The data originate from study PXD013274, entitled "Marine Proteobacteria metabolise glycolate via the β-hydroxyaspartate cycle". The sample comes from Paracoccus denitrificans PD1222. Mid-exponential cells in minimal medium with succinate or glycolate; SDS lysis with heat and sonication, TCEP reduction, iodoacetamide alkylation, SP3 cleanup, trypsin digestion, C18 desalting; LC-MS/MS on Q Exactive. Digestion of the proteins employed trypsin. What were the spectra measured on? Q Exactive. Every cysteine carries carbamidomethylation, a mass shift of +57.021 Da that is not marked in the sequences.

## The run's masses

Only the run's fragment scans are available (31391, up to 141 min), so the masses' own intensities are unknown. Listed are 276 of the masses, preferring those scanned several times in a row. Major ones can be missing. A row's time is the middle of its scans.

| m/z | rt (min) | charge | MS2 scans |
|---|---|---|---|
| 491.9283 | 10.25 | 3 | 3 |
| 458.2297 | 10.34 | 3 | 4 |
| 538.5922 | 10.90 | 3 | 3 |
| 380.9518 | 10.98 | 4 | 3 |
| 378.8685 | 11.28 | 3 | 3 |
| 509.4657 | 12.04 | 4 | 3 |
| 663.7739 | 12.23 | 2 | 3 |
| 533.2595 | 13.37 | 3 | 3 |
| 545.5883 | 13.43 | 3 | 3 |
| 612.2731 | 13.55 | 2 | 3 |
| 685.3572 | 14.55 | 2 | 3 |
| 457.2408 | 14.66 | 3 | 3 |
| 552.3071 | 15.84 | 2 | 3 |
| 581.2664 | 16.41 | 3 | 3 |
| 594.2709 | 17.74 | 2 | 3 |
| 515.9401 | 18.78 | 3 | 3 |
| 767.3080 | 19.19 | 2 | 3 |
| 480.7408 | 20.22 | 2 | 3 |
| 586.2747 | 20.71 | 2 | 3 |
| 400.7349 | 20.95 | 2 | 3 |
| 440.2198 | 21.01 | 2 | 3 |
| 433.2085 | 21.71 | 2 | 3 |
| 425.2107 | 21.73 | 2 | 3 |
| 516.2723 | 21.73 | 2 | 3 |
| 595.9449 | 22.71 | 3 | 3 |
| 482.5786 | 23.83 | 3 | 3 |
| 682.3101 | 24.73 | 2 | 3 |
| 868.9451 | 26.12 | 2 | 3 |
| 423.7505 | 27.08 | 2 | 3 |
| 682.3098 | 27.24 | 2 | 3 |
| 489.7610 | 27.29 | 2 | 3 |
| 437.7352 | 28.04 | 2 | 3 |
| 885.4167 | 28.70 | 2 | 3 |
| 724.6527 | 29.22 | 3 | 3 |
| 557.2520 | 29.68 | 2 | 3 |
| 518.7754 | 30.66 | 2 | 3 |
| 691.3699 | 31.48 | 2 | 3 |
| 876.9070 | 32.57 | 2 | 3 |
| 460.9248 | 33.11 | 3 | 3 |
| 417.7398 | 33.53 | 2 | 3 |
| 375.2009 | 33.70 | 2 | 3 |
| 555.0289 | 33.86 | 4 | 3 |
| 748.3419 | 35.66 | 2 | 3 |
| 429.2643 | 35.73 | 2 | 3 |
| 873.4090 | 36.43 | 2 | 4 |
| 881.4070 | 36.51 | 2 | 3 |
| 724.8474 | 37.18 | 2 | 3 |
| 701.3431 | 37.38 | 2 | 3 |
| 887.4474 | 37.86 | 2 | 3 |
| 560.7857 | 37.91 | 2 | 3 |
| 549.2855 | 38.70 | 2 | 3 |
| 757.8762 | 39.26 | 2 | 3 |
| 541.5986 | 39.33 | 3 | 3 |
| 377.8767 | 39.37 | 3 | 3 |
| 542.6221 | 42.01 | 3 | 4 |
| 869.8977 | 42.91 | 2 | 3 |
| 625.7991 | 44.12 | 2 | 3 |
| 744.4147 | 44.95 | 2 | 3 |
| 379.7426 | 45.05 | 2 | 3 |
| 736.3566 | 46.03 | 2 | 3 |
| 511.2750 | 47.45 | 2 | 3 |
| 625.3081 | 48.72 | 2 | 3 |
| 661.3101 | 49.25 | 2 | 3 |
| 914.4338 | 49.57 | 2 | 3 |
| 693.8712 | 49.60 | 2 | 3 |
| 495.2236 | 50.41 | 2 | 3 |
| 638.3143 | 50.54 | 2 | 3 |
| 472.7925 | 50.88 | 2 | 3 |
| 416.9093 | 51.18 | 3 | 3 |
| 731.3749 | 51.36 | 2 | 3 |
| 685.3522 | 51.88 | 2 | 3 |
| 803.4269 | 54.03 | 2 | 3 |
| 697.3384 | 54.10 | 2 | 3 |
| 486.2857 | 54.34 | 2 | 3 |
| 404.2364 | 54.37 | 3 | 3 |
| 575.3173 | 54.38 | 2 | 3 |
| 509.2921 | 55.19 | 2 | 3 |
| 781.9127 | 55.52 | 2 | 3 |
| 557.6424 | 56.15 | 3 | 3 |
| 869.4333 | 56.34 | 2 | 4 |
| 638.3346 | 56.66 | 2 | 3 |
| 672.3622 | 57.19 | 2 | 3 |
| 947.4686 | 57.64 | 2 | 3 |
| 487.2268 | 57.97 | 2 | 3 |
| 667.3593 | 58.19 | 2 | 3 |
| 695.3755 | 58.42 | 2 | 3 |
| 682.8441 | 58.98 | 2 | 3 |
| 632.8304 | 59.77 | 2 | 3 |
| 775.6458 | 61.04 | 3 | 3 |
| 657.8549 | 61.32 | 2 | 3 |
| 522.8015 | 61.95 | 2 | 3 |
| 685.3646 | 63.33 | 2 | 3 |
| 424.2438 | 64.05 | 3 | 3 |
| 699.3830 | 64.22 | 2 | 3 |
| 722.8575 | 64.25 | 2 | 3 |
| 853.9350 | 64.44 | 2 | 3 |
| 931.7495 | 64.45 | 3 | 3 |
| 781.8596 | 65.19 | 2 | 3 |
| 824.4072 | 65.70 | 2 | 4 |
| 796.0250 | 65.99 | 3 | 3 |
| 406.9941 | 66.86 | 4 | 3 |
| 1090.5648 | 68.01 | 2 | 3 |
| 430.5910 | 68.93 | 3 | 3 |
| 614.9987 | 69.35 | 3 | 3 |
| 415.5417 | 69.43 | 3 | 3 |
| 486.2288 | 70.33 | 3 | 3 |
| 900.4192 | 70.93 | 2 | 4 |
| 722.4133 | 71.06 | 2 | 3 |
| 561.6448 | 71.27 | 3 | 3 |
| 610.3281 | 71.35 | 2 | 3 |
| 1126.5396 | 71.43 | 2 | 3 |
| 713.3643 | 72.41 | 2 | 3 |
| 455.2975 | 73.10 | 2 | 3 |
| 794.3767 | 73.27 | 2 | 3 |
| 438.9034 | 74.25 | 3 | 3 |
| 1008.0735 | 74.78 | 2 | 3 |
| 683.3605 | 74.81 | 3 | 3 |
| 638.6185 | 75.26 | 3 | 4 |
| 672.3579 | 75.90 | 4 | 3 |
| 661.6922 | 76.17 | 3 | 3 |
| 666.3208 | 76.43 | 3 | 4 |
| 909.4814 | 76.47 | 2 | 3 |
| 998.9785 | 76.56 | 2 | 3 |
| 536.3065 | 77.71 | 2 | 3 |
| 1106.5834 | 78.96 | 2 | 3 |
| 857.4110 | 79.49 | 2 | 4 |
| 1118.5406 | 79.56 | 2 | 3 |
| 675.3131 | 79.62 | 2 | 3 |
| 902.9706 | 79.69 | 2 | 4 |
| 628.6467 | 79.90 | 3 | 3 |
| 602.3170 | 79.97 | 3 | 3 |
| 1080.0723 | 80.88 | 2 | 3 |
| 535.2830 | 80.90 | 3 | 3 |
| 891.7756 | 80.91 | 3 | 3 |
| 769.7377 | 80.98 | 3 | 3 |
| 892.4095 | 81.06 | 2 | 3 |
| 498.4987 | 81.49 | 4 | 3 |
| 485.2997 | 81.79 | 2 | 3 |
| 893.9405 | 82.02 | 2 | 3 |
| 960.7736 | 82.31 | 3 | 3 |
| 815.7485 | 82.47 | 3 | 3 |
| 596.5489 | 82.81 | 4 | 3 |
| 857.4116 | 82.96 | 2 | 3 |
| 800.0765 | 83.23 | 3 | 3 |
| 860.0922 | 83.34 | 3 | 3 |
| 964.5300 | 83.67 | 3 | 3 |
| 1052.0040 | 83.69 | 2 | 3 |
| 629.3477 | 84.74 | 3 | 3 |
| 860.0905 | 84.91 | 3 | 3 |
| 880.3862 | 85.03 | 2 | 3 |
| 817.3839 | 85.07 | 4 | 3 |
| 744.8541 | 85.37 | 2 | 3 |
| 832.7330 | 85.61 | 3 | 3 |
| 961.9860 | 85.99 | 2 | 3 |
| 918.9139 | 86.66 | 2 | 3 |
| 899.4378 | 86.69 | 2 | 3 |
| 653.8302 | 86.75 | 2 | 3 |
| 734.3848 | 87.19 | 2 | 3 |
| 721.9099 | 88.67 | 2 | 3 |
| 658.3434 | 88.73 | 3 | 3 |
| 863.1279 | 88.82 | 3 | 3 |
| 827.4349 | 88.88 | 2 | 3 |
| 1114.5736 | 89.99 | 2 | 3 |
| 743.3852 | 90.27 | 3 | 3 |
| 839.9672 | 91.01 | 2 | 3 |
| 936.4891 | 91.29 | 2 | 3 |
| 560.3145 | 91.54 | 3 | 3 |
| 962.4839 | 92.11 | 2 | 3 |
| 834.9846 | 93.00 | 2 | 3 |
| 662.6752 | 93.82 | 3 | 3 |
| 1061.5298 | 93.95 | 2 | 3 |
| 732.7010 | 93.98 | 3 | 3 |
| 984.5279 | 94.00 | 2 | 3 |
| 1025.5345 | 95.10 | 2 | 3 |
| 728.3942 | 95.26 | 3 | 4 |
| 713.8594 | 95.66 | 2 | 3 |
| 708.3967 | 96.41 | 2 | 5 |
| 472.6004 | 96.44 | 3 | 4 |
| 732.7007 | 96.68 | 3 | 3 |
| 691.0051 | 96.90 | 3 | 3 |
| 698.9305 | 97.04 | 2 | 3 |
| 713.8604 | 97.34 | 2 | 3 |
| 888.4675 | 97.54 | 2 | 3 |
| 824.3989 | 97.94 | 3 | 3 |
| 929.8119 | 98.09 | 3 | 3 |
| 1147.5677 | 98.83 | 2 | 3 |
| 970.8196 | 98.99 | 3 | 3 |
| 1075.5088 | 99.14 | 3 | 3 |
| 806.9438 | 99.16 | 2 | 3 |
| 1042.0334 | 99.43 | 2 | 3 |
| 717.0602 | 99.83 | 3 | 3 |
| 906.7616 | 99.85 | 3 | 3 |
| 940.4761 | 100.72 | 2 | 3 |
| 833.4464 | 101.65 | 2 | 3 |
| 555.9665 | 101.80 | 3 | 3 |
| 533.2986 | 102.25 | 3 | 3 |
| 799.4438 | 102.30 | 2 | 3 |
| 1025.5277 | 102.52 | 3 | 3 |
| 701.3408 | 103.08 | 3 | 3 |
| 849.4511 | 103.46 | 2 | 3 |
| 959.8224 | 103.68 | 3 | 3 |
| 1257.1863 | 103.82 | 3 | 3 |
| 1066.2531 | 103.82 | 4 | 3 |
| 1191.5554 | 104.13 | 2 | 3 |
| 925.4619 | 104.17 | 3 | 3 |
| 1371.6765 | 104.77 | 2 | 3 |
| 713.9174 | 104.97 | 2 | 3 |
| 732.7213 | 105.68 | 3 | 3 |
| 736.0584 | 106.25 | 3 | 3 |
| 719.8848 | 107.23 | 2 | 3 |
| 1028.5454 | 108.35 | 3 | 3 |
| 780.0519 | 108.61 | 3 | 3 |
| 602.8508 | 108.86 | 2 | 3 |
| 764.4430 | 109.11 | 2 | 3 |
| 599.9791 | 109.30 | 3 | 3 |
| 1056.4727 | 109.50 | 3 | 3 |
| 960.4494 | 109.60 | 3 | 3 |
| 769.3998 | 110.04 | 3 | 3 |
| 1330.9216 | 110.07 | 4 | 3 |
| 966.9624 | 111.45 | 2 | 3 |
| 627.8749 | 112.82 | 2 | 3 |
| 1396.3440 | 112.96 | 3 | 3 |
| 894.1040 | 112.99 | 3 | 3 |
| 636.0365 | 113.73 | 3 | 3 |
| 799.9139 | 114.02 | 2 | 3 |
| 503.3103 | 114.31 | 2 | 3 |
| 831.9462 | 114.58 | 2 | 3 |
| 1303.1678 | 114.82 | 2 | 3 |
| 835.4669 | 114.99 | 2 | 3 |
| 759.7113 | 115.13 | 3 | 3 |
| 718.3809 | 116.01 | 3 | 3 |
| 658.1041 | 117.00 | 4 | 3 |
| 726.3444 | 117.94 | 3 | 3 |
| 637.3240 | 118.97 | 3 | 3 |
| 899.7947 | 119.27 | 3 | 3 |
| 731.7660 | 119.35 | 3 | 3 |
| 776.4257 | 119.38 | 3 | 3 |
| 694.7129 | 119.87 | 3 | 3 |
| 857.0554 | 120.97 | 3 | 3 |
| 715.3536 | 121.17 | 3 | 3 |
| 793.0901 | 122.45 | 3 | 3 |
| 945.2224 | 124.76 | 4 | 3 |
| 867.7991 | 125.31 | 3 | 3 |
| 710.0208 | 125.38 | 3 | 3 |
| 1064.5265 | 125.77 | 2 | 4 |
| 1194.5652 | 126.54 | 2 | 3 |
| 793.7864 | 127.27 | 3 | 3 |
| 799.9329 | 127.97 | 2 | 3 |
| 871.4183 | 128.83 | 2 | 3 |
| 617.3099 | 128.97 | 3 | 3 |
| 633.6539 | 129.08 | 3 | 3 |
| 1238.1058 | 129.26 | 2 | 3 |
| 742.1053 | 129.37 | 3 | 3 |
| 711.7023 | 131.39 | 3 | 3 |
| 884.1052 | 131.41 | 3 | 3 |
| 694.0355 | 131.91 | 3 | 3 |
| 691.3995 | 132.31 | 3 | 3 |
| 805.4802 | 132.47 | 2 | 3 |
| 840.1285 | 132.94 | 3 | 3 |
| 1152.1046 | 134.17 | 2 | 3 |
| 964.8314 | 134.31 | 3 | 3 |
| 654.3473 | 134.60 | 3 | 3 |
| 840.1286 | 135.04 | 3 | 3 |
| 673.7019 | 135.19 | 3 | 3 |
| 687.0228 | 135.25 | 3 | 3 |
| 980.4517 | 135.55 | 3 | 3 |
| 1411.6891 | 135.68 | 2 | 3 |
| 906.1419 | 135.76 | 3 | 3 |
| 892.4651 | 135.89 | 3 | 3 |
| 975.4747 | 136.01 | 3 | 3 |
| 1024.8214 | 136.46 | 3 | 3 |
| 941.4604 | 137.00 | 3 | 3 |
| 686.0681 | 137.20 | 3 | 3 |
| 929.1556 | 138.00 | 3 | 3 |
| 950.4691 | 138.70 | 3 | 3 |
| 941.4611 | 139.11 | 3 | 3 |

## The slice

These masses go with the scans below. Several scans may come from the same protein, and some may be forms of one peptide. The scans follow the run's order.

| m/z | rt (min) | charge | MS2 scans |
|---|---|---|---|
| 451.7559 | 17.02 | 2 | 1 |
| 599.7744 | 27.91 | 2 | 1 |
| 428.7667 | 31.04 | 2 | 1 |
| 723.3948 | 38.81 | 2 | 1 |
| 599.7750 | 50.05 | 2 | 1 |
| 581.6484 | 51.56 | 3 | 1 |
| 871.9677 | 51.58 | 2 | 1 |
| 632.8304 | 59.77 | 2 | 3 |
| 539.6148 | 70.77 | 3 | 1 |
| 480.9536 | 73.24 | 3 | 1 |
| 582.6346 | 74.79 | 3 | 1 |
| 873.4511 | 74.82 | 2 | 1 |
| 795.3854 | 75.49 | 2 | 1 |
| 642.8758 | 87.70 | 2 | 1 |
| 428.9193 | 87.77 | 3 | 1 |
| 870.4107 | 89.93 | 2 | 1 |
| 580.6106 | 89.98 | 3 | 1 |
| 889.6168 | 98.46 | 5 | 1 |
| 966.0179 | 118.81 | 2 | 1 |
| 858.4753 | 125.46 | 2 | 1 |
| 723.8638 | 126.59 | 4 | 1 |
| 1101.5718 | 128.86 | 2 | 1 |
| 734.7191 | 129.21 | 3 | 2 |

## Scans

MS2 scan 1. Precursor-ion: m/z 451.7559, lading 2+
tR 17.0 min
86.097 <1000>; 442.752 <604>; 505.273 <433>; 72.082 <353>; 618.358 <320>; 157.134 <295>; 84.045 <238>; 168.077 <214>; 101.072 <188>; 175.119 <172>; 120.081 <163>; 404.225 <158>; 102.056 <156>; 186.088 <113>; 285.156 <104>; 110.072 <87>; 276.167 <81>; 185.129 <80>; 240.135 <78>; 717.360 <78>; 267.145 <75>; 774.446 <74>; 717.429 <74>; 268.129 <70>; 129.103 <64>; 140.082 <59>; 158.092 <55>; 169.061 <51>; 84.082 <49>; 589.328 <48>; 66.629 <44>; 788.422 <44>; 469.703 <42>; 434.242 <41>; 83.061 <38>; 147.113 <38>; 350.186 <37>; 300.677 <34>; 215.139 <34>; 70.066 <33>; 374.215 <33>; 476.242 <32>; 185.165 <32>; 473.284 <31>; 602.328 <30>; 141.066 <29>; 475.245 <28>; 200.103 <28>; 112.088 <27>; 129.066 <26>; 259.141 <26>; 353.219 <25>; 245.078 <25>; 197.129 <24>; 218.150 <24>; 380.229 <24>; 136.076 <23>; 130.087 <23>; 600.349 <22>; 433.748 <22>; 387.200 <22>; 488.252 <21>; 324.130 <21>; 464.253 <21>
Interpretation: QGVLTQTR (0.99)
Fragment assignments: 72.082 -> imm(V), 84.045 -> imm(Q-NH3), 86.097 -> imm(L/I), 101.072 -> a1, 112.088 -> imm(R-NH3), 158.092 -> a2, 168.077 -> b2-H2O, 169.061 -> b2-NH3, 175.119 -> y1, 186.088 -> b2, 197.129 -> int. LT-H2O, 215.139 -> int. LT, 259.141 -> y2-NH3, 267.145 -> b3-H2O, 268.129 -> b3-NH3, 276.167 -> y2, 285.156 -> b3, 300.677 -> y5-H2O++, 380.229 -> b4-H2O, 387.200 -> y3-NH3, 404.225 -> y3, 442.752 -> prec-H2O++, 488.252 -> y4-NH3, 505.273 -> y4, 600.349 -> y5-H2O, 618.358 -> y5, 717.429 -> y6, 774.446 -> y7

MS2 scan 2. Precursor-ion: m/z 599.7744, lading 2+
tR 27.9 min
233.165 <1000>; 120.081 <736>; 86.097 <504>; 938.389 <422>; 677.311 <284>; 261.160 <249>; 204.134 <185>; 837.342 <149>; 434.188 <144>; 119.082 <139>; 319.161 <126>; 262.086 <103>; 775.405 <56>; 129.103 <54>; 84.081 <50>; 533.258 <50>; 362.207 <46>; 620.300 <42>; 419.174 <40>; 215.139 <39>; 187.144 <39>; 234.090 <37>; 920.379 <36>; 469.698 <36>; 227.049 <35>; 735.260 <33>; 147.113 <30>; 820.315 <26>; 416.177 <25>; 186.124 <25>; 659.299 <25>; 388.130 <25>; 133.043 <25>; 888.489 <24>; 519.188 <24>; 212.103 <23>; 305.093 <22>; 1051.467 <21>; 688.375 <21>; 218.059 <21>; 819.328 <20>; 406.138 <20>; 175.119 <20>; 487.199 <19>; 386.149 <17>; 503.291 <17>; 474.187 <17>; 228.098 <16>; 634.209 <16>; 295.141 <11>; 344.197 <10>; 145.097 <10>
Interpretation: FITCGSVDDGK (0.99)
Fragment assignments: 84.081 -> imm(K-NH3), 86.097 -> imm(L/I), 120.081 -> imm(F), 129.103 -> y1-H2O, 133.043 -> imm(C(cam)), 147.113 -> y1, 186.124 -> y2-H2O, 187.144 -> int. IT-CO, 204.134 -> y2, 215.139 -> int. IT, 218.059 -> int. CG, 233.165 -> a2, 234.090 -> int. TC-CO, 261.160 -> b2, 262.086 -> int. TC, 305.093 -> int. CGS, 319.161 -> y3, 344.197 -> b3-H2O, 362.207 -> b3, 406.138 -> int. TCGS, 416.177 -> y4-H2O, 419.174 -> y8++, 434.188 -> y4, 469.698 -> y9++, 533.258 -> y5, 659.299 -> y7-H2O, 677.311 -> y7, 819.328 -> y8-H2O, 820.315 -> y8-NH3, 837.342 -> y8, 920.379 -> y9-H2O, 938.389 -> y9, 1051.467 -> y10

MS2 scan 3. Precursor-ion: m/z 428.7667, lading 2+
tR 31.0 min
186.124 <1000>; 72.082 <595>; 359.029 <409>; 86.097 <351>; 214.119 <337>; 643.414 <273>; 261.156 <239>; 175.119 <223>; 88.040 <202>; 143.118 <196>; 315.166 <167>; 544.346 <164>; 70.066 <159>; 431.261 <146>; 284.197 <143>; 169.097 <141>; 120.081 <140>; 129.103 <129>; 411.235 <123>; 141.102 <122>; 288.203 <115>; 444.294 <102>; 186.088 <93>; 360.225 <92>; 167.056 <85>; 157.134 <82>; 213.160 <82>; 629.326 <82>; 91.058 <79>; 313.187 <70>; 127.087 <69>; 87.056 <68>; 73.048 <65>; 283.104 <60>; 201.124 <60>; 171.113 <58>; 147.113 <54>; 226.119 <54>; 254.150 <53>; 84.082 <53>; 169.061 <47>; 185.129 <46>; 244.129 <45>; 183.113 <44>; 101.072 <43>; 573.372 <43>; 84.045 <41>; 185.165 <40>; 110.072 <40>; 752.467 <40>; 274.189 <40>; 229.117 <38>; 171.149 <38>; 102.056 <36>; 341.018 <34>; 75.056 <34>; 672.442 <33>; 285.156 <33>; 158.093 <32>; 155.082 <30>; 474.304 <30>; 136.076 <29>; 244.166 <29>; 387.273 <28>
Interpretation: NVVLAVNK (0.99)
Fragment assignments: 72.082 -> imm(V), 84.082 -> imm(K-NH3), 86.097 -> imm(L/I), 87.056 -> a1, 129.103 -> y1-H2O, 143.118 -> int. AV-CO, 147.113 -> y1, 157.134 -> int. LA-CO, 171.113 -> int. AV, 185.129 -> int. LA, 185.165 -> int. VL-CO, 186.124 -> a2, 213.160 -> int. VL, 214.119 -> b2, 244.129 -> y2-NH3, 261.156 -> y2, 284.197 -> int. VLA, 313.187 -> b3, 360.225 -> y3, 431.261 -> y4, 544.346 -> y5, 643.414 -> y6
Looks chimeric with: GQVVVLSR/2 at m/z 429.26, with 175.119 -> y1, 186.088 -> b2, 285.156 -> b3, 474.304 -> y4, 573.372 -> y5, 672.442 -> y6

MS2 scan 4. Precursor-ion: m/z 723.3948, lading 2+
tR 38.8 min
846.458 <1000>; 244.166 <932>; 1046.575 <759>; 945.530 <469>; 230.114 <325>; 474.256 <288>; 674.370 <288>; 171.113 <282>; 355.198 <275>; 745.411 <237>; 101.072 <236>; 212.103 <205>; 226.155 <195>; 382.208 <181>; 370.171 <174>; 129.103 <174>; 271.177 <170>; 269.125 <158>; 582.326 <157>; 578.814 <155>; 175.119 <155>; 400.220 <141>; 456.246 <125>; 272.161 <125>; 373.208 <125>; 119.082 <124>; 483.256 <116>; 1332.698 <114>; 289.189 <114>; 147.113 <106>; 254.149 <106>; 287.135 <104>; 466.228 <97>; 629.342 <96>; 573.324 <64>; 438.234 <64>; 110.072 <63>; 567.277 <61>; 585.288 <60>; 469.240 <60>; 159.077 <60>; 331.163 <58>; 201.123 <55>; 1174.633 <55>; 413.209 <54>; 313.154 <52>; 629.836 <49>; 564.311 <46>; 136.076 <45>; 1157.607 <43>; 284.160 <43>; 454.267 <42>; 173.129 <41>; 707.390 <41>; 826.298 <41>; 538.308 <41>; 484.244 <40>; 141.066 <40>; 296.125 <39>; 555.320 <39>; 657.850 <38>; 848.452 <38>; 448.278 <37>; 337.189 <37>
Interpretation: IGTQTVTATVTEPK (0.99)
Fragment assignments: 101.072 -> imm(Q), 129.103 -> y1-H2O, 141.066 -> int. GT-H2O, 147.113 -> y1, 159.077 -> int. GT, 171.113 -> b2, 173.129 -> int. TV-CO, 201.123 -> int. TV, 212.103 -> int. TQ-H2O, 226.155 -> y2-H2O, 230.114 -> int. TQ, 244.166 -> y2, 254.149 -> b3-H2O, 269.125 -> int. GTQ-H2O, 272.161 -> b3, 287.135 -> int. GTQ, 331.163 -> int. TQT, 355.198 -> y3-H2O, 373.208 -> y3, 382.208 -> b4-H2O, 400.220 -> b4, 456.246 -> y4-H2O, 474.256 -> y4, 483.256 -> b5-H2O, 484.244 -> b5-NH3, 555.320 -> y5-H2O, 573.324 -> y5, 578.814 -> y11-H2O++, 582.326 -> b6-H2O, 629.342 -> y12-H2O++, 629.836 -> y12-NH3++, 657.850 -> y13-H2O++, 674.370 -> y6, 745.411 -> y7, 846.458 -> y8, 945.530 -> y9, 1046.575 -> y10, 1157.607 -> y11-NH3, 1174.633 -> y11, 1332.698 -> y13

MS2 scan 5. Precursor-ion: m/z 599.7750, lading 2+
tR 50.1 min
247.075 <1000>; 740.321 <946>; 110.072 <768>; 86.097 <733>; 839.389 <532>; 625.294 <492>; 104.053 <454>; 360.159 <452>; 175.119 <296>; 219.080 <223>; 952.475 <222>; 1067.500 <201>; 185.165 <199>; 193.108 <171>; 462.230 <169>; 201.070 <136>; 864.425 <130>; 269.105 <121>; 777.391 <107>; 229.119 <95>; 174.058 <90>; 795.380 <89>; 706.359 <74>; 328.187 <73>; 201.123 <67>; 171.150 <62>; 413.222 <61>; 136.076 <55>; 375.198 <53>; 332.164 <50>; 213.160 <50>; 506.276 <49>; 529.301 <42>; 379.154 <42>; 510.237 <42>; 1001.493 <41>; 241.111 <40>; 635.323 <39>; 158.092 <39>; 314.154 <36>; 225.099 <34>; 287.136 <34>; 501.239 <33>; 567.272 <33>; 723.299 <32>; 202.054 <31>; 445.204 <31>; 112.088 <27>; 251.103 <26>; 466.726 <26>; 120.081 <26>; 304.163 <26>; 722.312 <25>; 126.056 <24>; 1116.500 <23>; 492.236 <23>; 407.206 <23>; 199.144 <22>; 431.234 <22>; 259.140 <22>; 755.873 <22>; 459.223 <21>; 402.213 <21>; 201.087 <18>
Interpretation: MDLVDYSAER (0.99)
Fragment assignments: 86.097 -> imm(L/I), 104.053 -> imm(M), 112.088 -> imm(R-NH3), 136.076 -> imm(Y), 158.092 -> y1-NH3, 175.119 -> y1, 185.165 -> int. LV-CO, 201.087 -> int. AE, 201.123 -> int. DL-CO, 213.160 -> int. LV, 219.080 -> a2, 229.119 -> int. DL, 247.075 -> b2, 251.103 -> int. YS, 287.136 -> y2-NH3, 304.163 -> y2, 328.187 -> int. DLV, 332.164 -> a3, 360.159 -> b3, 375.198 -> y3, 431.234 -> a4, 445.204 -> y4-NH3, 459.223 -> b4, 462.230 -> y4, 625.294 -> y5, 722.312 -> y6-H2O, 723.299 -> y6-NH3, 740.321 -> y6, 839.389 -> y7, 952.475 -> y8, 1067.500 -> y9
Looks chimeric with: HMQGLLDHSAAEVMTR/3 at m/z 599.29, with 269.105 -> b2, 407.206 -> y3, 506.276 -> y4, 567.272 -> b5, 635.323 -> y5, 706.359 -> y6, 777.391 -> y7, 795.380 -> b7, 864.425 -> y8

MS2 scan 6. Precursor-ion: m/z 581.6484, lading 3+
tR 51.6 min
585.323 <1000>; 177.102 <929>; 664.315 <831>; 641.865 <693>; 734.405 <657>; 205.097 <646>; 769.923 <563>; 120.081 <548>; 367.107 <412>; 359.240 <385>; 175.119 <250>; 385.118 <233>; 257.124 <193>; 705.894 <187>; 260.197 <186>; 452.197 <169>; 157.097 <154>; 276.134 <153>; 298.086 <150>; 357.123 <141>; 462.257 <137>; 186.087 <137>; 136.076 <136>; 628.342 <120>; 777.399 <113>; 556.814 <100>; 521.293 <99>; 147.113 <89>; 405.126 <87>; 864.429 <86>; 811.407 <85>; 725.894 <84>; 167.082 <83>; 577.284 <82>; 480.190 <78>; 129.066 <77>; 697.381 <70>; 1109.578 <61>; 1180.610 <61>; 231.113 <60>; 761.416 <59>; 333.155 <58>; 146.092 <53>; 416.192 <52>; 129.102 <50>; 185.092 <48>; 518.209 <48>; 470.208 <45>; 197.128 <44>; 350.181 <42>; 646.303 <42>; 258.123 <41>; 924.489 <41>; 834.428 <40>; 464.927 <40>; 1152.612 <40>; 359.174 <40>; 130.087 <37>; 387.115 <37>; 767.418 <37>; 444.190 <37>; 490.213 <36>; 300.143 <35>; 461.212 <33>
Interpretation: GFAGQIGAGTVRPGDAIR (0.99)
Fragment assignments: 120.081 -> imm(F), 129.066 -> int. AG, 175.119 -> y1, 177.102 -> a2, 186.087 -> int. GQ, 205.097 -> b2, 257.124 -> int. AGQ, 258.123 -> b3-H2O, 276.134 -> b3, 333.155 -> b4, 359.240 -> y3, 444.190 -> b5-NH3, 461.212 -> b5, 521.293 -> y10++, 556.814 -> y11++, 585.323 -> y12++, 628.342 -> y6, 641.865 -> y13++, 697.381 -> y14-NH3++, 705.894 -> y14++, 725.894 -> y15-NH3++, 734.405 -> y15++, 761.416 -> y16-NH3++, 767.418 -> y7-NH3, 769.923 -> y16++, 1152.612 -> y12-NH3

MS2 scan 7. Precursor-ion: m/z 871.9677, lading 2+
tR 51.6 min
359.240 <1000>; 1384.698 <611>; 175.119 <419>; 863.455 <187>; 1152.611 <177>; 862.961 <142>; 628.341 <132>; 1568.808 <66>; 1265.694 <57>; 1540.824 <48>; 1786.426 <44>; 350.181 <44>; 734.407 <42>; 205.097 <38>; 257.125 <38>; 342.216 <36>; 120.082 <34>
Same neutral mass as scan 6, in a different charge state and at about the same time. The peaks in common include that scan's b2, y1, y3, y6 and y15++.
Interpretation: GFAGQIGAGTVRPGDAIR (0.90)
Fragment assignments: 120.082 -> imm(F), 175.119 -> y1, 205.097 -> b2, 257.125 -> int. AGQ, 342.216 -> y3-NH3, 359.240 -> y3, 628.341 -> y6, 734.407 -> y15++, 862.961 -> prec-H2O++, 863.455 -> prec-NH3++, 1152.611 -> y12-NH3, 1265.694 -> y13-NH3, 1384.698 -> b15, 1540.824 -> a17, 1568.808 -> b17

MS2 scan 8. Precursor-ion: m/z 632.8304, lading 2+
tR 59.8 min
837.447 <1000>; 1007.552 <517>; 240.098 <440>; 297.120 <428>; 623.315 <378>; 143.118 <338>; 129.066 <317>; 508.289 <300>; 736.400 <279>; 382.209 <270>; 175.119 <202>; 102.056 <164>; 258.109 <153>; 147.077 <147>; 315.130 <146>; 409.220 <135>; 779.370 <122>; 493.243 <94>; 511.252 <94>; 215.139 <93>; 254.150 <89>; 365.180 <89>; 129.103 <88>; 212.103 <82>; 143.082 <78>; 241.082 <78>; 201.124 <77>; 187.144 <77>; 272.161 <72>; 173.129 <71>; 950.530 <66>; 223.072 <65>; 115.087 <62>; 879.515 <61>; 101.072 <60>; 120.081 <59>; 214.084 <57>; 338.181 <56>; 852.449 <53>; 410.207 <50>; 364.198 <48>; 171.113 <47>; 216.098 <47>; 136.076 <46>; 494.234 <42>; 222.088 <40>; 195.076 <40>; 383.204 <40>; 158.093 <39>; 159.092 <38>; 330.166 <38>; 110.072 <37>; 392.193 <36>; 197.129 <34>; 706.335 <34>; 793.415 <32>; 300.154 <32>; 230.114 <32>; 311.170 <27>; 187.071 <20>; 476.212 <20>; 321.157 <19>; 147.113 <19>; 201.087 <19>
Interpretation: EQGITIDVAYR (0.99)
Fragment assignments: 101.072 -> imm(Q), 102.056 -> a1, 136.076 -> imm(Y), 143.118 -> int. GI-CO, 158.093 -> y1-NH3, 171.113 -> int. GI, 175.119 -> y1, 187.144 -> int. IT-CO, 197.129 -> int. IT-H2O, 215.139 -> int. IT, 230.114 -> a2, 240.098 -> b2-H2O, 241.082 -> b2-NH3, 254.150 -> int. GIT-H2O, 258.109 -> b2, 272.161 -> int. GIT, 297.120 -> b3-H2O, 315.130 -> b3, 321.157 -> y2-NH3, 330.166 -> int. TID, 338.181 -> y2, 392.193 -> y3-NH3, 409.220 -> y3, 410.207 -> b4-H2O, 508.289 -> y4, 511.252 -> b5-H2O, 623.315 -> y5, 736.400 -> y6, 837.447 -> y7, 950.530 -> y8, 1007.552 -> y9

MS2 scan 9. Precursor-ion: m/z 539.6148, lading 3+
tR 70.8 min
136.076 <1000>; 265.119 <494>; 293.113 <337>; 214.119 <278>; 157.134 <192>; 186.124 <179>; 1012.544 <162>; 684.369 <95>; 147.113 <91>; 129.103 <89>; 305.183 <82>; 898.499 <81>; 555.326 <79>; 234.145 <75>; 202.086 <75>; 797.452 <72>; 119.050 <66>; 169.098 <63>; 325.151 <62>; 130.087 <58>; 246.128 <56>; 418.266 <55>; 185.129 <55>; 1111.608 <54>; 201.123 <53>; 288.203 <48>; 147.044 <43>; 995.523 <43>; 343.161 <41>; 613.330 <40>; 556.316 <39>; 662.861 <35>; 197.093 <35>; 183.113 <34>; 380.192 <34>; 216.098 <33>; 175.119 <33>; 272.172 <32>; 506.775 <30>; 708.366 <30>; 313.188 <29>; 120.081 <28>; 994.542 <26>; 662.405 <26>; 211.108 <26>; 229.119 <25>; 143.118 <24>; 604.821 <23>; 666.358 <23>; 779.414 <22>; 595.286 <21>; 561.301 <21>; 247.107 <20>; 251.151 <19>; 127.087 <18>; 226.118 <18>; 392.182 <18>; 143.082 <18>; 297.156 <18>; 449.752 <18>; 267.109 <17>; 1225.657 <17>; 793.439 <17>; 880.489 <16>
Interpretation: YEVNVNTLEHLASK (0.99)
Fragment assignments: 129.103 -> y1-H2O, 130.087 -> y1-NH3, 136.076 -> imm(Y), 147.113 -> y1, 157.134 -> int. LA-CO, 185.129 -> int. LA, 186.124 -> int. VN-CO, 201.123 -> y4-NH3++, 211.108 -> int. EV-H2O, 214.119 -> int. VN, 216.098 -> int. NT, 229.119 -> int. EV, 234.145 -> y2, 251.151 -> int. HL, 265.119 -> a2, 267.109 -> int. EH, 293.113 -> b2, 305.183 -> y3, 313.188 -> int. VNV, 325.151 -> int. EVN-H2O, 343.161 -> int. EVN, 380.192 -> int. LEH, 392.182 -> b3, 418.266 -> y4, 449.752 -> y8++, 506.775 -> y9++, 555.326 -> y5, 604.821 -> y11-NH3++, 613.330 -> y11++, 662.861 -> y12++, 666.358 -> y6-H2O, 684.369 -> y6, 797.452 -> y7, 880.489 -> y8-H2O, 898.499 -> y8, 994.542 -> y9-H2O, 995.523 -> y9-NH3, 1012.544 -> y9, 1111.608 -> y10, 1225.657 -> y11

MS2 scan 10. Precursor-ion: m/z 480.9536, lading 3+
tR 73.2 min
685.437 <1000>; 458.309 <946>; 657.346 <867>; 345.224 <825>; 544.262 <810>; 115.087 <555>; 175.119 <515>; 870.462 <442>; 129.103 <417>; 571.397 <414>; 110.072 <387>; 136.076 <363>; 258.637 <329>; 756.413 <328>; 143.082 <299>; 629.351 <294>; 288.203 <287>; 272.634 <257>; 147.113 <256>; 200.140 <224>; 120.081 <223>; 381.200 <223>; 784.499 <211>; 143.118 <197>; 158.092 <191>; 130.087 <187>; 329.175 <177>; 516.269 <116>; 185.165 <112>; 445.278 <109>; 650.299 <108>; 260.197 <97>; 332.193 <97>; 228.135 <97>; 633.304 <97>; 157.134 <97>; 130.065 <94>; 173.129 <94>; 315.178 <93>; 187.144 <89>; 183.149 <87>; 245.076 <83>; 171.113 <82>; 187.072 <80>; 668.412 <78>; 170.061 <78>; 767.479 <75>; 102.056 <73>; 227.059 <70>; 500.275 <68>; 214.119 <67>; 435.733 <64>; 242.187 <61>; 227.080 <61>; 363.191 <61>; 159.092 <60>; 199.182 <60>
Interpretation: RHSYLVNLLGIR (0.99)
Fragment assignments: 110.072 -> imm(H), 136.076 -> imm(Y), 143.118 -> int. LG-CO, 158.092 -> y1-NH3, 171.113 -> int. LG, 175.119 -> y1, 200.140 -> int. NL-CO, 214.119 -> int. VN, 228.135 -> int. NL, 272.634 -> b4++, 288.203 -> y2, 329.175 -> b5++, 345.224 -> y3, 363.191 -> b3-H2O, 381.200 -> b3, 435.733 -> b7++, 458.309 -> y4, 516.269 -> a4, 544.262 -> b4, 571.397 -> y5, 629.351 -> a5, 657.346 -> b5, 668.412 -> y6-NH3, 685.437 -> y6, 756.413 -> b6, 767.479 -> y7-NH3, 784.499 -> y7, 870.462 -> b7

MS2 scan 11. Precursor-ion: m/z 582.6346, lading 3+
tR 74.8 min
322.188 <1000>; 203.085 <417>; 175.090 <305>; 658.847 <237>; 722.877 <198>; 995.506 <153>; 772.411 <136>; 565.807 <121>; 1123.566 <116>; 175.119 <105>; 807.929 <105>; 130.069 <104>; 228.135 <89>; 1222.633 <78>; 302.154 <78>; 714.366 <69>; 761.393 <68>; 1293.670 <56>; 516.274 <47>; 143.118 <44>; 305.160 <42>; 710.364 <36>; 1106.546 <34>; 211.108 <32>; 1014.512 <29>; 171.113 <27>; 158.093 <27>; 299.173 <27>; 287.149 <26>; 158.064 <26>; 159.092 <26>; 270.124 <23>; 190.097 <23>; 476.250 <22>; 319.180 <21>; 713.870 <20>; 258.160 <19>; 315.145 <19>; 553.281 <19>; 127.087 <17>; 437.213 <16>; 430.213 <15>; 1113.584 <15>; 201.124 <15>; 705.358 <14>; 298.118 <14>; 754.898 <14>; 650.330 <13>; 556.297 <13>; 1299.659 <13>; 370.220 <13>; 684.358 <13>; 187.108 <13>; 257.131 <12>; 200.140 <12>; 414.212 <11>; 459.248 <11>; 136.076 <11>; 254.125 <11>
Interpretation: MAVQWVNRPNLDFR (0.99)
Fragment assignments: 143.118 -> int. AV-CO, 158.093 -> y1-NH3, 159.092 -> imm(W), 171.113 -> int. AV, 175.090 -> a2, 175.119 -> y1, 200.140 -> int. VQ-CO, 203.085 -> b2, 228.135 -> int. VQ, 287.149 -> int. QW-CO, 299.173 -> int. AVQ, 302.154 -> b3, 305.160 -> y2-NH3, 315.145 -> int. QW, 322.188 -> y2, 370.220 -> int. VNR, 414.212 -> int. VQW, 430.213 -> b4, 437.213 -> y3, 459.248 -> y7++, 516.274 -> y8++, 556.297 -> int. WVNR, 565.807 -> y9++, 650.330 -> y10-NH3++, 658.847 -> y10++, 713.870 -> y11-H2O++, 714.366 -> y11-NH3++, 722.877 -> y11++, 761.393 -> y6, 772.411 -> y12++, 807.929 -> y13++, 1014.512 -> y8-NH3, 1113.584 -> y9-NH3, 1299.659 -> y10-NH3

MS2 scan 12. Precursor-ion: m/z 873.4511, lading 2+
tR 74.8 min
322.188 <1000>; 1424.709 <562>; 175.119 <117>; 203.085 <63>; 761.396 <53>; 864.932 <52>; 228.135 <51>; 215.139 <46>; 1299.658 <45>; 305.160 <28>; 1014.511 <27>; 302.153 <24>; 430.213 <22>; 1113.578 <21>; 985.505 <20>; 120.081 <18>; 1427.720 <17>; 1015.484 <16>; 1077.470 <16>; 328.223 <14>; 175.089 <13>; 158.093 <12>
The same neutral mass as scan 11, at another charge and at about the same time. The peaks in common include scan 11's b2, b3, b4, y1, y2 and y6.
Interpretation: MAVQWVNRPNLDFR (0.90)
Fragment assignments: 120.081 -> imm(F), 158.093 -> y1-NH3, 175.089 -> a2, 175.119 -> y1, 203.085 -> b2, 228.135 -> int. VQ, 302.153 -> b3, 305.160 -> y2-NH3, 322.188 -> y2, 430.213 -> b4, 761.396 -> y6, 864.932 -> prec-NH3++, 985.505 -> b8, 1014.511 -> y8-NH3, 1113.578 -> y9-NH3, 1299.658 -> y10-NH3, 1424.709 -> b12, 1427.720 -> y11-NH3

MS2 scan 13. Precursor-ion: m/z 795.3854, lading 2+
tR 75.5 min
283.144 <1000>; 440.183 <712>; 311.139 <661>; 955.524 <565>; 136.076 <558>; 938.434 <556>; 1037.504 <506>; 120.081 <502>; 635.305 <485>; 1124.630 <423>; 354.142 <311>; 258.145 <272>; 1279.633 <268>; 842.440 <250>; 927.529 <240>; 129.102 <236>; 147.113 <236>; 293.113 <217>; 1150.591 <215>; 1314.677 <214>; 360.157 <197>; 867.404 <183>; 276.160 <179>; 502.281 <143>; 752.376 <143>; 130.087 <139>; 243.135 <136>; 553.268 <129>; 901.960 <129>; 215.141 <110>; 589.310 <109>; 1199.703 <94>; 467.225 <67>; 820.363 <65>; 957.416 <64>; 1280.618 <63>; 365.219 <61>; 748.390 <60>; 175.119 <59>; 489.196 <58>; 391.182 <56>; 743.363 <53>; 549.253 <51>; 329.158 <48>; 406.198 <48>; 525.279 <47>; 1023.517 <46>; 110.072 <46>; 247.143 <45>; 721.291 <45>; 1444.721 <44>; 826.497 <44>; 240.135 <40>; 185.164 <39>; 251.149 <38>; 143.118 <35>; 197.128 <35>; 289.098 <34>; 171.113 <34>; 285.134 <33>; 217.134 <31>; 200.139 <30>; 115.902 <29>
Interpretation: FYEIVADYSHFAK (0.99)
Fragment assignments: 110.072 -> imm(H), 120.081 -> imm(F), 129.102 -> y1-H2O, 130.087 -> y1-NH3, 136.076 -> imm(Y), 143.118 -> int. VA-CO, 147.113 -> y1, 171.113 -> int. VA, 200.139 -> y2-H2O, 215.141 -> int. EI-CO, 243.135 -> int. EI, 283.144 -> a2, 285.134 -> int. HF, 293.113 -> int. YE, 311.139 -> b2, 365.219 -> y3, 406.198 -> int. YEI, 440.183 -> b3, 502.281 -> y4, 553.268 -> b4, 589.310 -> y5, 752.376 -> y6, 867.404 -> y7, 938.434 -> y8, 1037.504 -> y9, 1150.591 -> y10, 1279.633 -> y11

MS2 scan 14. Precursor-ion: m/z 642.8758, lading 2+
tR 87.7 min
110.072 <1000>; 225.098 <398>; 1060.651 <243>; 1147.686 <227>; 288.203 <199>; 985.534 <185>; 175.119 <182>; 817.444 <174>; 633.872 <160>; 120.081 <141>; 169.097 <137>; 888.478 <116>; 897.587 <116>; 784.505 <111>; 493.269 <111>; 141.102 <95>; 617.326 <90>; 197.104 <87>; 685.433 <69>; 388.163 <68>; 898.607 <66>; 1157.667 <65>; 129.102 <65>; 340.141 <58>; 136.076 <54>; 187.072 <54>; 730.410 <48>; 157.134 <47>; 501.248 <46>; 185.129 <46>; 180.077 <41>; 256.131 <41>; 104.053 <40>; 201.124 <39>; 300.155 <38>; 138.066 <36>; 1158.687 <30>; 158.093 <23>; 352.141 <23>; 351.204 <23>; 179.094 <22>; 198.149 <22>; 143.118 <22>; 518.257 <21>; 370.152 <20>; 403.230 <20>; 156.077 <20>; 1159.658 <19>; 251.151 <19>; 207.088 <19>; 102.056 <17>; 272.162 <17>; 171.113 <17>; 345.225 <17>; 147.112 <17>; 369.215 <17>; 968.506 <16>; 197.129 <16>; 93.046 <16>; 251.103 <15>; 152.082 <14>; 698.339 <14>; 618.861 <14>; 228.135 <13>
Against scan 10, this peptide measures about 156.10 Da lighter. The peaks in common include that scan's y1, y2, y3, y6 and y7. Shifted by that mass: scan 10's b3 to 225.098 (b2 here), b4 to 388.163 (b3 here), b5 to 501.248 (b4 here).
Interpretation: HSYLVNLLGIR (0.99)
Fragment assignments: 110.072 -> imm(H), 136.076 -> imm(Y), 143.118 -> int. LG-CO, 158.093 -> y1-NH3, 171.113 -> int. LG, 175.119 -> y1, 197.104 -> a2, 207.088 -> b2-H2O, 225.098 -> b2, 228.135 -> int. NL, 251.103 -> int. SY, 288.203 -> y2, 345.225 -> y3, 370.152 -> b3-H2O, 388.163 -> b3, 501.248 -> b4, 633.872 -> prec-H2O++, 685.433 -> y6, 784.505 -> y7, 897.587 -> y8, 1060.651 -> y9, 1147.686 -> y10
Looks chimeric with: ADLPASLVDDLR/2 at m/z 642.84, with 187.072 -> b2, 300.155 -> b3, 403.230 -> y3, 518.257 -> y4, 617.326 -> y5, 730.410 -> y6, 817.444 -> y7, 888.478 -> y8, 985.534 -> y9

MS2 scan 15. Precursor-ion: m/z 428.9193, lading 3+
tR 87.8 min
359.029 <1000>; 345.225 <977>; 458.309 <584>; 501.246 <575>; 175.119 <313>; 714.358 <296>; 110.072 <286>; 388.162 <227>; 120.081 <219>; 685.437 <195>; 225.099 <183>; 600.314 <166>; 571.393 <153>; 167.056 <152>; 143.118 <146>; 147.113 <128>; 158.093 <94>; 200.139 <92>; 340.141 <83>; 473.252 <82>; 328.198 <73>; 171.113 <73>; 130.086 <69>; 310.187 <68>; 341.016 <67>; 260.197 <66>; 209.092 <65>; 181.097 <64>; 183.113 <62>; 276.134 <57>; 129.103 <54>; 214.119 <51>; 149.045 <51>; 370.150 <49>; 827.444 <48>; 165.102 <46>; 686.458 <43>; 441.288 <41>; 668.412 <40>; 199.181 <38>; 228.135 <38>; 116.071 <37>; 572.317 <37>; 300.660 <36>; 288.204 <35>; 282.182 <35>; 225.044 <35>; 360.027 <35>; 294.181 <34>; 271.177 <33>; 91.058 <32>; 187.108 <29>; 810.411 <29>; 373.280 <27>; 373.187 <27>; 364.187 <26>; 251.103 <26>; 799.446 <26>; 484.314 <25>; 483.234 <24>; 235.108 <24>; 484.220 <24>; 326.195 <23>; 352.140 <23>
Same neutral mass as scan 14, in a different charge state and at about the same time. The peaks in common include scan 14's b2, b3, b4, y1, y2, y3 and y6.
Interpretation: HSYLVNLLGIR (0.99)
Fragment assignments: 110.072 -> imm(H), 143.118 -> int. LG-CO, 158.093 -> y1-NH3, 171.113 -> int. LG, 175.119 -> y1, 200.139 -> int. NL-CO, 214.119 -> int. VN, 225.099 -> b2, 228.135 -> int. NL, 251.103 -> int. SY, 271.177 -> y2-NH3, 288.204 -> y2, 300.660 -> b5++, 328.198 -> y3-NH3, 345.225 -> y3, 364.187 -> int. SYL, 370.150 -> b3-H2O, 388.162 -> b3, 458.309 -> y4, 473.252 -> a4, 483.234 -> b4-H2O, 501.246 -> b4, 571.393 -> y5, 572.317 -> a5, 600.314 -> b5, 668.412 -> y6-NH3, 685.437 -> y6, 714.358 -> b6, 799.446 -> a7, 810.411 -> b7-NH3, 827.444 -> b7

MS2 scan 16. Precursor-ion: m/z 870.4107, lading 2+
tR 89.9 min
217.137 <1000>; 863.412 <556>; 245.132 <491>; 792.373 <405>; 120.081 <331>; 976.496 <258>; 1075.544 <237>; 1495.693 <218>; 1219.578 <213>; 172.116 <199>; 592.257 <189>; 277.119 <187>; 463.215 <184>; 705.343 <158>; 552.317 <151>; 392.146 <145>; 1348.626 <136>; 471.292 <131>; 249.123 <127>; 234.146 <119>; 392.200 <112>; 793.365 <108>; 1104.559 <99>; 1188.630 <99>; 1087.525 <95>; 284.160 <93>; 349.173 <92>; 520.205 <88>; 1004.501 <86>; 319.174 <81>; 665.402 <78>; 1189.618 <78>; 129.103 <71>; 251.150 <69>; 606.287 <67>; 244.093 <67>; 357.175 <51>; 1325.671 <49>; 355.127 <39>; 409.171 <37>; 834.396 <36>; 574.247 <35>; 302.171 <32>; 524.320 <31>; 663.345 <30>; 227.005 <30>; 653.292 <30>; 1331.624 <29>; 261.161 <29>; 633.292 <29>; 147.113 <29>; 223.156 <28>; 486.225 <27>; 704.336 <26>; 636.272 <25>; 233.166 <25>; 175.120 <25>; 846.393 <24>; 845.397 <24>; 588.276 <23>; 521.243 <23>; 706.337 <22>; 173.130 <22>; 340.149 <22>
Interpretation: MIFEDQLASLENDSK (0.99)
Fragment assignments: 120.081 -> imm(F), 129.103 -> y1-H2O, 147.113 -> y1, 217.137 -> a2, 233.166 -> int. IF-CO, 234.146 -> y2, 244.093 -> int. DQ, 245.132 -> b2, 249.123 -> int. FE-CO, 261.161 -> int. IF, 277.119 -> int. FE, 349.173 -> y3, 357.175 -> int. DQL, 392.146 -> int. FED, 392.200 -> b3, 463.215 -> y4, 520.205 -> int. FEDQ, 521.243 -> b4, 574.247 -> y5-H2O, 592.257 -> y5, 636.272 -> b5, 705.343 -> y6, 792.373 -> y7, 845.397 -> y8-H2O, 846.393 -> y8-NH3, 863.412 -> y8, 976.496 -> y9, 1087.525 -> y10-NH3, 1104.559 -> y10, 1219.578 -> y11, 1348.626 -> y12, 1495.693 -> y13
Looks chimeric with: STLLHIAGLLDTADSGR/2 at m/z 870.47, with 175.120 -> y1, 302.171 -> b3, 319.174 -> y3, 552.317 -> b5, 606.287 -> y6, 665.402 -> b6, 834.396 -> y8, 1004.501 -> y10, 1075.544 -> y11, 1188.630 -> y12

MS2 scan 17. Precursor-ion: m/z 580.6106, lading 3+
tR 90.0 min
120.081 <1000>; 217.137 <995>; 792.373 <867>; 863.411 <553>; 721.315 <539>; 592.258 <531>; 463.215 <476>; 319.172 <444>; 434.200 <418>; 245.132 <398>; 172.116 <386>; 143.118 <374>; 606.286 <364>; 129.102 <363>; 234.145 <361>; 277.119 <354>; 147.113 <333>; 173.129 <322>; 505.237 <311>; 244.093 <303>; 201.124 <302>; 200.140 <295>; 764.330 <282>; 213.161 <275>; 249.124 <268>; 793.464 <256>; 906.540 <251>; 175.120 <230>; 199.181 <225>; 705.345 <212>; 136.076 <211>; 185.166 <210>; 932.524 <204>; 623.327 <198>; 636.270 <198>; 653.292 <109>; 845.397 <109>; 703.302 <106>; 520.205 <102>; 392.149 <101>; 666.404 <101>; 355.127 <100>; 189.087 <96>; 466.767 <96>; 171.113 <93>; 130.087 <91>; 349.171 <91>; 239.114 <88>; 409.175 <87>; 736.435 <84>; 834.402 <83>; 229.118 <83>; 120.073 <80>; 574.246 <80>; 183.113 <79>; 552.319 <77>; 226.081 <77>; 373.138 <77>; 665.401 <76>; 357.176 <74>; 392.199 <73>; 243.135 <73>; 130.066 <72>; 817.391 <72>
Same neutral mass as scan 16, at another charge and at about the same time. Recurring here: that scan's y1, y2, y3, y4, y5, y6, y7 and y8.
Interpretation: MIFEDQLASLENDSK (0.99)
Fragment assignments: 120.081 -> imm(F), 129.102 -> y1-H2O, 130.087 -> y1-NH3, 147.113 -> y1, 173.129 -> int. SL-CO, 183.113 -> int. SL-H2O, 201.124 -> int. SL, 217.137 -> a2, 234.145 -> y2, 243.135 -> int. LE, 244.093 -> int. DQ, 245.132 -> b2, 249.124 -> int. FE-CO, 277.119 -> int. FE, 349.171 -> y3, 355.127 -> int. EDQ-H2O, 357.176 -> int. DQL, 373.138 -> int. EDQ, 392.149 -> int. FED, 392.199 -> b3, 463.215 -> y4, 520.205 -> int. FEDQ, 574.246 -> y5-H2O, 592.258 -> y5, 636.270 -> b5, 705.345 -> y6, 764.330 -> b6, 792.373 -> y7, 845.397 -> y8-H2O, 863.411 -> y8
Looks chimeric with: STLLHIAGLLDTADSGR/3 at m/z 580.65, with 175.120 -> y1, 189.087 -> b2, 319.172 -> y3, 434.200 -> y4, 505.237 -> y5, 606.286 -> y6, 665.401 -> b6, 721.315 -> y7, 736.435 -> b7, 834.402 -> y8, 906.540 -> b9

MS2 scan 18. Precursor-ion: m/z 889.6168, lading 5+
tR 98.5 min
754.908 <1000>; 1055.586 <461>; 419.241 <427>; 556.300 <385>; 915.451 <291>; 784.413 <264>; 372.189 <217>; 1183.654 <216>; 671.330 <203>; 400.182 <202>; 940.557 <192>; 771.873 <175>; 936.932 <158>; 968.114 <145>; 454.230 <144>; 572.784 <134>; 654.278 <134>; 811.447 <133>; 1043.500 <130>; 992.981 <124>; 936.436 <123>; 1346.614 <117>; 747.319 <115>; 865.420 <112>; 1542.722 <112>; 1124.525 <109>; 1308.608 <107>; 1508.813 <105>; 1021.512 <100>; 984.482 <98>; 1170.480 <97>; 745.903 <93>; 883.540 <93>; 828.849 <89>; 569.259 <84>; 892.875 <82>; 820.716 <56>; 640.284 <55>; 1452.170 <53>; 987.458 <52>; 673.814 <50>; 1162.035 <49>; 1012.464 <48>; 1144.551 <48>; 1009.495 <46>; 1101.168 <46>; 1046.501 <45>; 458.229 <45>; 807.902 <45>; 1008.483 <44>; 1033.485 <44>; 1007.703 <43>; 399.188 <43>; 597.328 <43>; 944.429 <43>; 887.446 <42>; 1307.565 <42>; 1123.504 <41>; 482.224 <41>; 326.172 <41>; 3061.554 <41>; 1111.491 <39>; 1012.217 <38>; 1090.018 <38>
Interpretation: GDNIVSHSDNMHWYQGPTLLGHLEEAPVSDTQMLDHPFR (0.99)
Fragment assignments: 372.189 -> a4, 399.188 -> int. PVSD, 400.182 -> b4, 419.241 -> y3, 458.229 -> y7++, 482.224 -> b5-NH3, 556.300 -> y4, 569.259 -> b6-NH3, 572.784 -> y9++, 654.278 -> b12++, 671.330 -> y5, 673.814 -> y11++, 747.319 -> b13++, 771.873 -> y13++, 784.413 -> y6, 820.716 -> b22+++, 828.849 -> b14++, 887.446 -> y24+++, 892.875 -> b15++, 915.451 -> y7, 936.436 -> y16++, 936.932 -> y16++ iso1, 944.429 -> b25+++, 968.114 -> b26+++, 984.482 -> y26+++, 992.981 -> y17++, 1033.485 -> b28+++, 1043.500 -> y8, 1046.501 -> y27+++, 1090.018 -> y19++, 1124.525 -> b20-H2O++, 1144.551 -> y9, 1162.035 -> b21++, 1170.480 -> b11, 1307.565 -> b12, 1346.614 -> y11, 1542.722 -> y13

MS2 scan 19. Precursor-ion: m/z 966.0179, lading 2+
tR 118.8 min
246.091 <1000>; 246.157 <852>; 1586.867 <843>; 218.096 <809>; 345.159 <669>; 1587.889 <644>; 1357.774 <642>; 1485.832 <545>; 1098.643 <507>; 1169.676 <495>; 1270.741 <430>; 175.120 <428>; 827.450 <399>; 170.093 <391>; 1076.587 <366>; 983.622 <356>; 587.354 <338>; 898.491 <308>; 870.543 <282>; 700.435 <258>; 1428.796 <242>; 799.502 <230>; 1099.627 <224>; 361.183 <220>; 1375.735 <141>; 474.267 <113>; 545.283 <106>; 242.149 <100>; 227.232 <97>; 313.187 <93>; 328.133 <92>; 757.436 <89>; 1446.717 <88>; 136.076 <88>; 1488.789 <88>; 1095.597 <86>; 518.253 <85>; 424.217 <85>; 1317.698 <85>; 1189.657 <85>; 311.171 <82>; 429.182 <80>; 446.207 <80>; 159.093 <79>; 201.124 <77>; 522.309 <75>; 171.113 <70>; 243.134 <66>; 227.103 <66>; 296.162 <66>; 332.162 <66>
Interpretation: NMVTGASTADLAVILIDAR (0.99)
Fragment assignments: 171.113 -> int. AV, 175.120 -> y1, 201.124 -> int. VT, 218.096 -> a2, 246.091 -> b2, 246.157 -> y2, 328.133 -> b3-NH3, 332.162 -> int. MVT, 345.159 -> b3, 361.183 -> y3, 429.182 -> b4-NH3, 446.207 -> b4, 474.267 -> y4, 587.354 -> y5, 700.435 -> y6, 799.502 -> y7, 870.543 -> y8, 983.622 -> y9, 1098.643 -> y10, 1169.676 -> y11, 1270.741 -> y12, 1357.774 -> y13, 1428.796 -> y14, 1485.832 -> y15, 1586.867 -> y16
Looks chimeric with: QALEIADIGYVLVQGANR/2 at m/z 965.53, with 313.187 -> b3, 545.283 -> y5, 757.436 -> y7, 1076.587 -> y10, 1375.735 -> y13

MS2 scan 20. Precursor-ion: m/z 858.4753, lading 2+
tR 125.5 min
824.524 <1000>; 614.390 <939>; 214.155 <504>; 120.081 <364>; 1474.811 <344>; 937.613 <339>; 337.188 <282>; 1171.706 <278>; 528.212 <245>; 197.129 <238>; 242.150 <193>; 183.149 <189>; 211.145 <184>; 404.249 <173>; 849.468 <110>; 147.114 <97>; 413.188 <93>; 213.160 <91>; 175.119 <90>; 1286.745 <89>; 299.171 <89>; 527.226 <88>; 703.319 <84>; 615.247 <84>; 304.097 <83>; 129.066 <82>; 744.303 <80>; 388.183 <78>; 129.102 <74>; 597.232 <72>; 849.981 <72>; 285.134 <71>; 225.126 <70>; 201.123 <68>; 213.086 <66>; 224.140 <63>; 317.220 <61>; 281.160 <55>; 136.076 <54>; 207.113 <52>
Interpretation: QIGMDSFLPIPISGLK (0.99)
Fragment assignments: 120.081 -> imm(F), 129.102 -> y1-H2O, 147.114 -> y1, 183.149 -> int. LP-CO, 201.123 -> int. IS, 211.145 -> int. LP, 214.155 -> a2, 224.140 -> b2-H2O, 225.126 -> b2-NH3, 242.150 -> b2, 281.160 -> b3-H2O, 299.171 -> b3, 304.097 -> int. GMD, 317.220 -> y3, 404.249 -> y4, 413.188 -> b4-NH3, 527.226 -> b5-H2O, 528.212 -> b5-NH3, 614.390 -> y6, 615.247 -> b6-NH3, 824.524 -> y8, 849.468 -> prec-H2O++, 937.613 -> y9, 1171.706 -> y11, 1286.745 -> y12, 1474.811 -> y14

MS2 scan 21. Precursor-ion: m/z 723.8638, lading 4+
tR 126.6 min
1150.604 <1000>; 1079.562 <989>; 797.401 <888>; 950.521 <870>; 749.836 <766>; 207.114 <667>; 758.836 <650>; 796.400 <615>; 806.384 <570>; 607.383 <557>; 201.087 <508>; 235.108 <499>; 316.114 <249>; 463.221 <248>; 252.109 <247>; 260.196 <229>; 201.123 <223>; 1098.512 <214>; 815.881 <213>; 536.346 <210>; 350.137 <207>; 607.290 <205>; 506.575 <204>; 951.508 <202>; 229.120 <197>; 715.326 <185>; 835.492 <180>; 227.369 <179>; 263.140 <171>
Interpretation: NHEMKDPVYVTDSLIAEDIDAYLLK (0.90)
Fragment assignments: 201.087 -> int. AE, 201.123 -> int. VT, 207.114 -> int. AY-CO, 229.120 -> int. DI, 235.108 -> int. AY, 252.109 -> b2, 260.196 -> y2, 263.140 -> int. VY, 316.114 -> int. AED, 350.137 -> int. DAY, 463.221 -> int. IDAY, 536.346 -> y4, 607.290 -> b10++, 607.383 -> y5, 715.326 -> b12++, 749.836 -> b13-H2O++, 758.836 -> b13++, 806.384 -> b14-H2O++, 835.492 -> y7, 950.521 -> y8, 1079.562 -> y9, 1150.604 -> y10

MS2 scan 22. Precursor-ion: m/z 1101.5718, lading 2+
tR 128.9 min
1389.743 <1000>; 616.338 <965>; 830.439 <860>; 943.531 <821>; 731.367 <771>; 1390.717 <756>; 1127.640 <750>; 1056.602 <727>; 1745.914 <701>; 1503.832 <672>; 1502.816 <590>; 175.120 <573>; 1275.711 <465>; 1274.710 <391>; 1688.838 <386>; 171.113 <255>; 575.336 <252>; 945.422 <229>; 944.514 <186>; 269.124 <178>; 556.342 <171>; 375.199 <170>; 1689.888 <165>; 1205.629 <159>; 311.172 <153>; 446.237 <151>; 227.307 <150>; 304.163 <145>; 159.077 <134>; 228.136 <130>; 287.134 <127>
Interpretation: AVGTQGGEIDFALLVDGLAAER (0.99)
Fragment assignments: 159.077 -> int. GT, 171.113 -> b2, 175.120 -> y1, 228.136 -> b3, 287.134 -> y2-NH3, 304.163 -> y2, 311.172 -> b4-H2O, 375.199 -> y3, 446.237 -> y4, 616.338 -> y6, 731.367 -> y7, 830.439 -> y8, 943.531 -> y9, 1056.602 -> y10, 1127.640 -> y11, 1274.710 -> y12, 1275.711 -> y12 iso1, 1389.743 -> y13, 1502.816 -> y14, 1503.832 -> y14 iso1, 1745.914 -> y17

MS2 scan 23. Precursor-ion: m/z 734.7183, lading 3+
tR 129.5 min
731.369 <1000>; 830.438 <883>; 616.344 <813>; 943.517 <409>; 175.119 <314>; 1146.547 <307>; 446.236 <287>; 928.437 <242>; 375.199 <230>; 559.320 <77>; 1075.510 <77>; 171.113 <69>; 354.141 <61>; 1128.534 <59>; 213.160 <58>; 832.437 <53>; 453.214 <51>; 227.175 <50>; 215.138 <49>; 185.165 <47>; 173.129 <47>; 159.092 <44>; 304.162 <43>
The same neutral mass as scan 22, in a different charge state. Recurring here: that scan's y1, y2, y3, y4, y6, y7, y8 and y9.
Interpretation: AVGTQGGEIDFALLVDGLAAER (0.99)
Fragment assignments: 171.113 -> b2, 175.119 -> y1, 185.165 -> int. LV-CO, 213.160 -> int. LV, 227.175 -> int. LL, 304.162 -> y2, 375.199 -> y3, 446.236 -> y4, 559.320 -> y5, 616.344 -> y6, 731.369 -> y7, 830.438 -> y8, 928.437 -> b10, 943.517 -> y9, 1075.510 -> b11, 1128.534 -> b12-H2O, 1146.547 -> b12

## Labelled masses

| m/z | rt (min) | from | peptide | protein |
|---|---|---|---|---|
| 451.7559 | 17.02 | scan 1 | QGVLTQTR | cysC |
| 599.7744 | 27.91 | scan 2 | FITCGSVDDGK | cysC |
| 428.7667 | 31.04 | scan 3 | NVVLAVNK | cysC |
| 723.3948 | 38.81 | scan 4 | IGTQTVTATVTEPK | cysC |
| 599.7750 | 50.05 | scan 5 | MDLVDYSAER | cysC |
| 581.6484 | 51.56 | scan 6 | GFAGQIGAGTVRPGDAIR | cysC |
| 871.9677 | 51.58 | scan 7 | GFAGQIGAGTVRPGDAIR | cysC |
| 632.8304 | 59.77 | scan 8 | EQGITIDVAYR | cysC |
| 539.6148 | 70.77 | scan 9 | YEVNVNTLEHLASK | cysC |
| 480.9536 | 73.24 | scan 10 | RHSYLVNLLGIR | cysC |
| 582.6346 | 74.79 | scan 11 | MAVQWVNRPNLDFR | cysC |
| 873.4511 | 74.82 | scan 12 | MAVQWVNRPNLDFR | cysC |
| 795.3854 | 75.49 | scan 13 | FYEIVADYSHFAK | cysC |
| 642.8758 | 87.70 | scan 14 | HSYLVNLLGIR | cysC |
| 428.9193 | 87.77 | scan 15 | HSYLVNLLGIR | cysC |
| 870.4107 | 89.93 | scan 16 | MIFEDQLASLENDSK | cysC |
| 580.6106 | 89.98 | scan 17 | MIFEDQLASLENDSK | cysC |
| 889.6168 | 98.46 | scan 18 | GDNIVSHSDNMHWYQGPTLLGHLEEAPVSDTQMLDHPFR | cysC |
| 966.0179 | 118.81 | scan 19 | NMVTGASTADLAVILIDAR | cysC |
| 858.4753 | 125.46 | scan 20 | QIGMDSFLPIPISGLK | cysC |
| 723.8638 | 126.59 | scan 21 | NHEMKDPVYVTDSLIAEDIDAYLLK | cysC |
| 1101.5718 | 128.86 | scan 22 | AVGTQGGEIDFALLVDGLAAER | cysC |
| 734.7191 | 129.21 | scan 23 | AVGTQGGEIDFALLVDGLAAER | cysC |

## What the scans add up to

- Scans 1, 2, 3, 4, 5, 6, 7, 8, 9, 10, 11, 12, 13, 14, 15, 16, 17, 18, 19, 20, 21, 22 and 23: 18 peptides of Multifunctional fusion protein (cysC, A1BAB6). These scans cover residues 2-26, 35-45, 58-105, 128-284 and 364-391 of its 640 residues.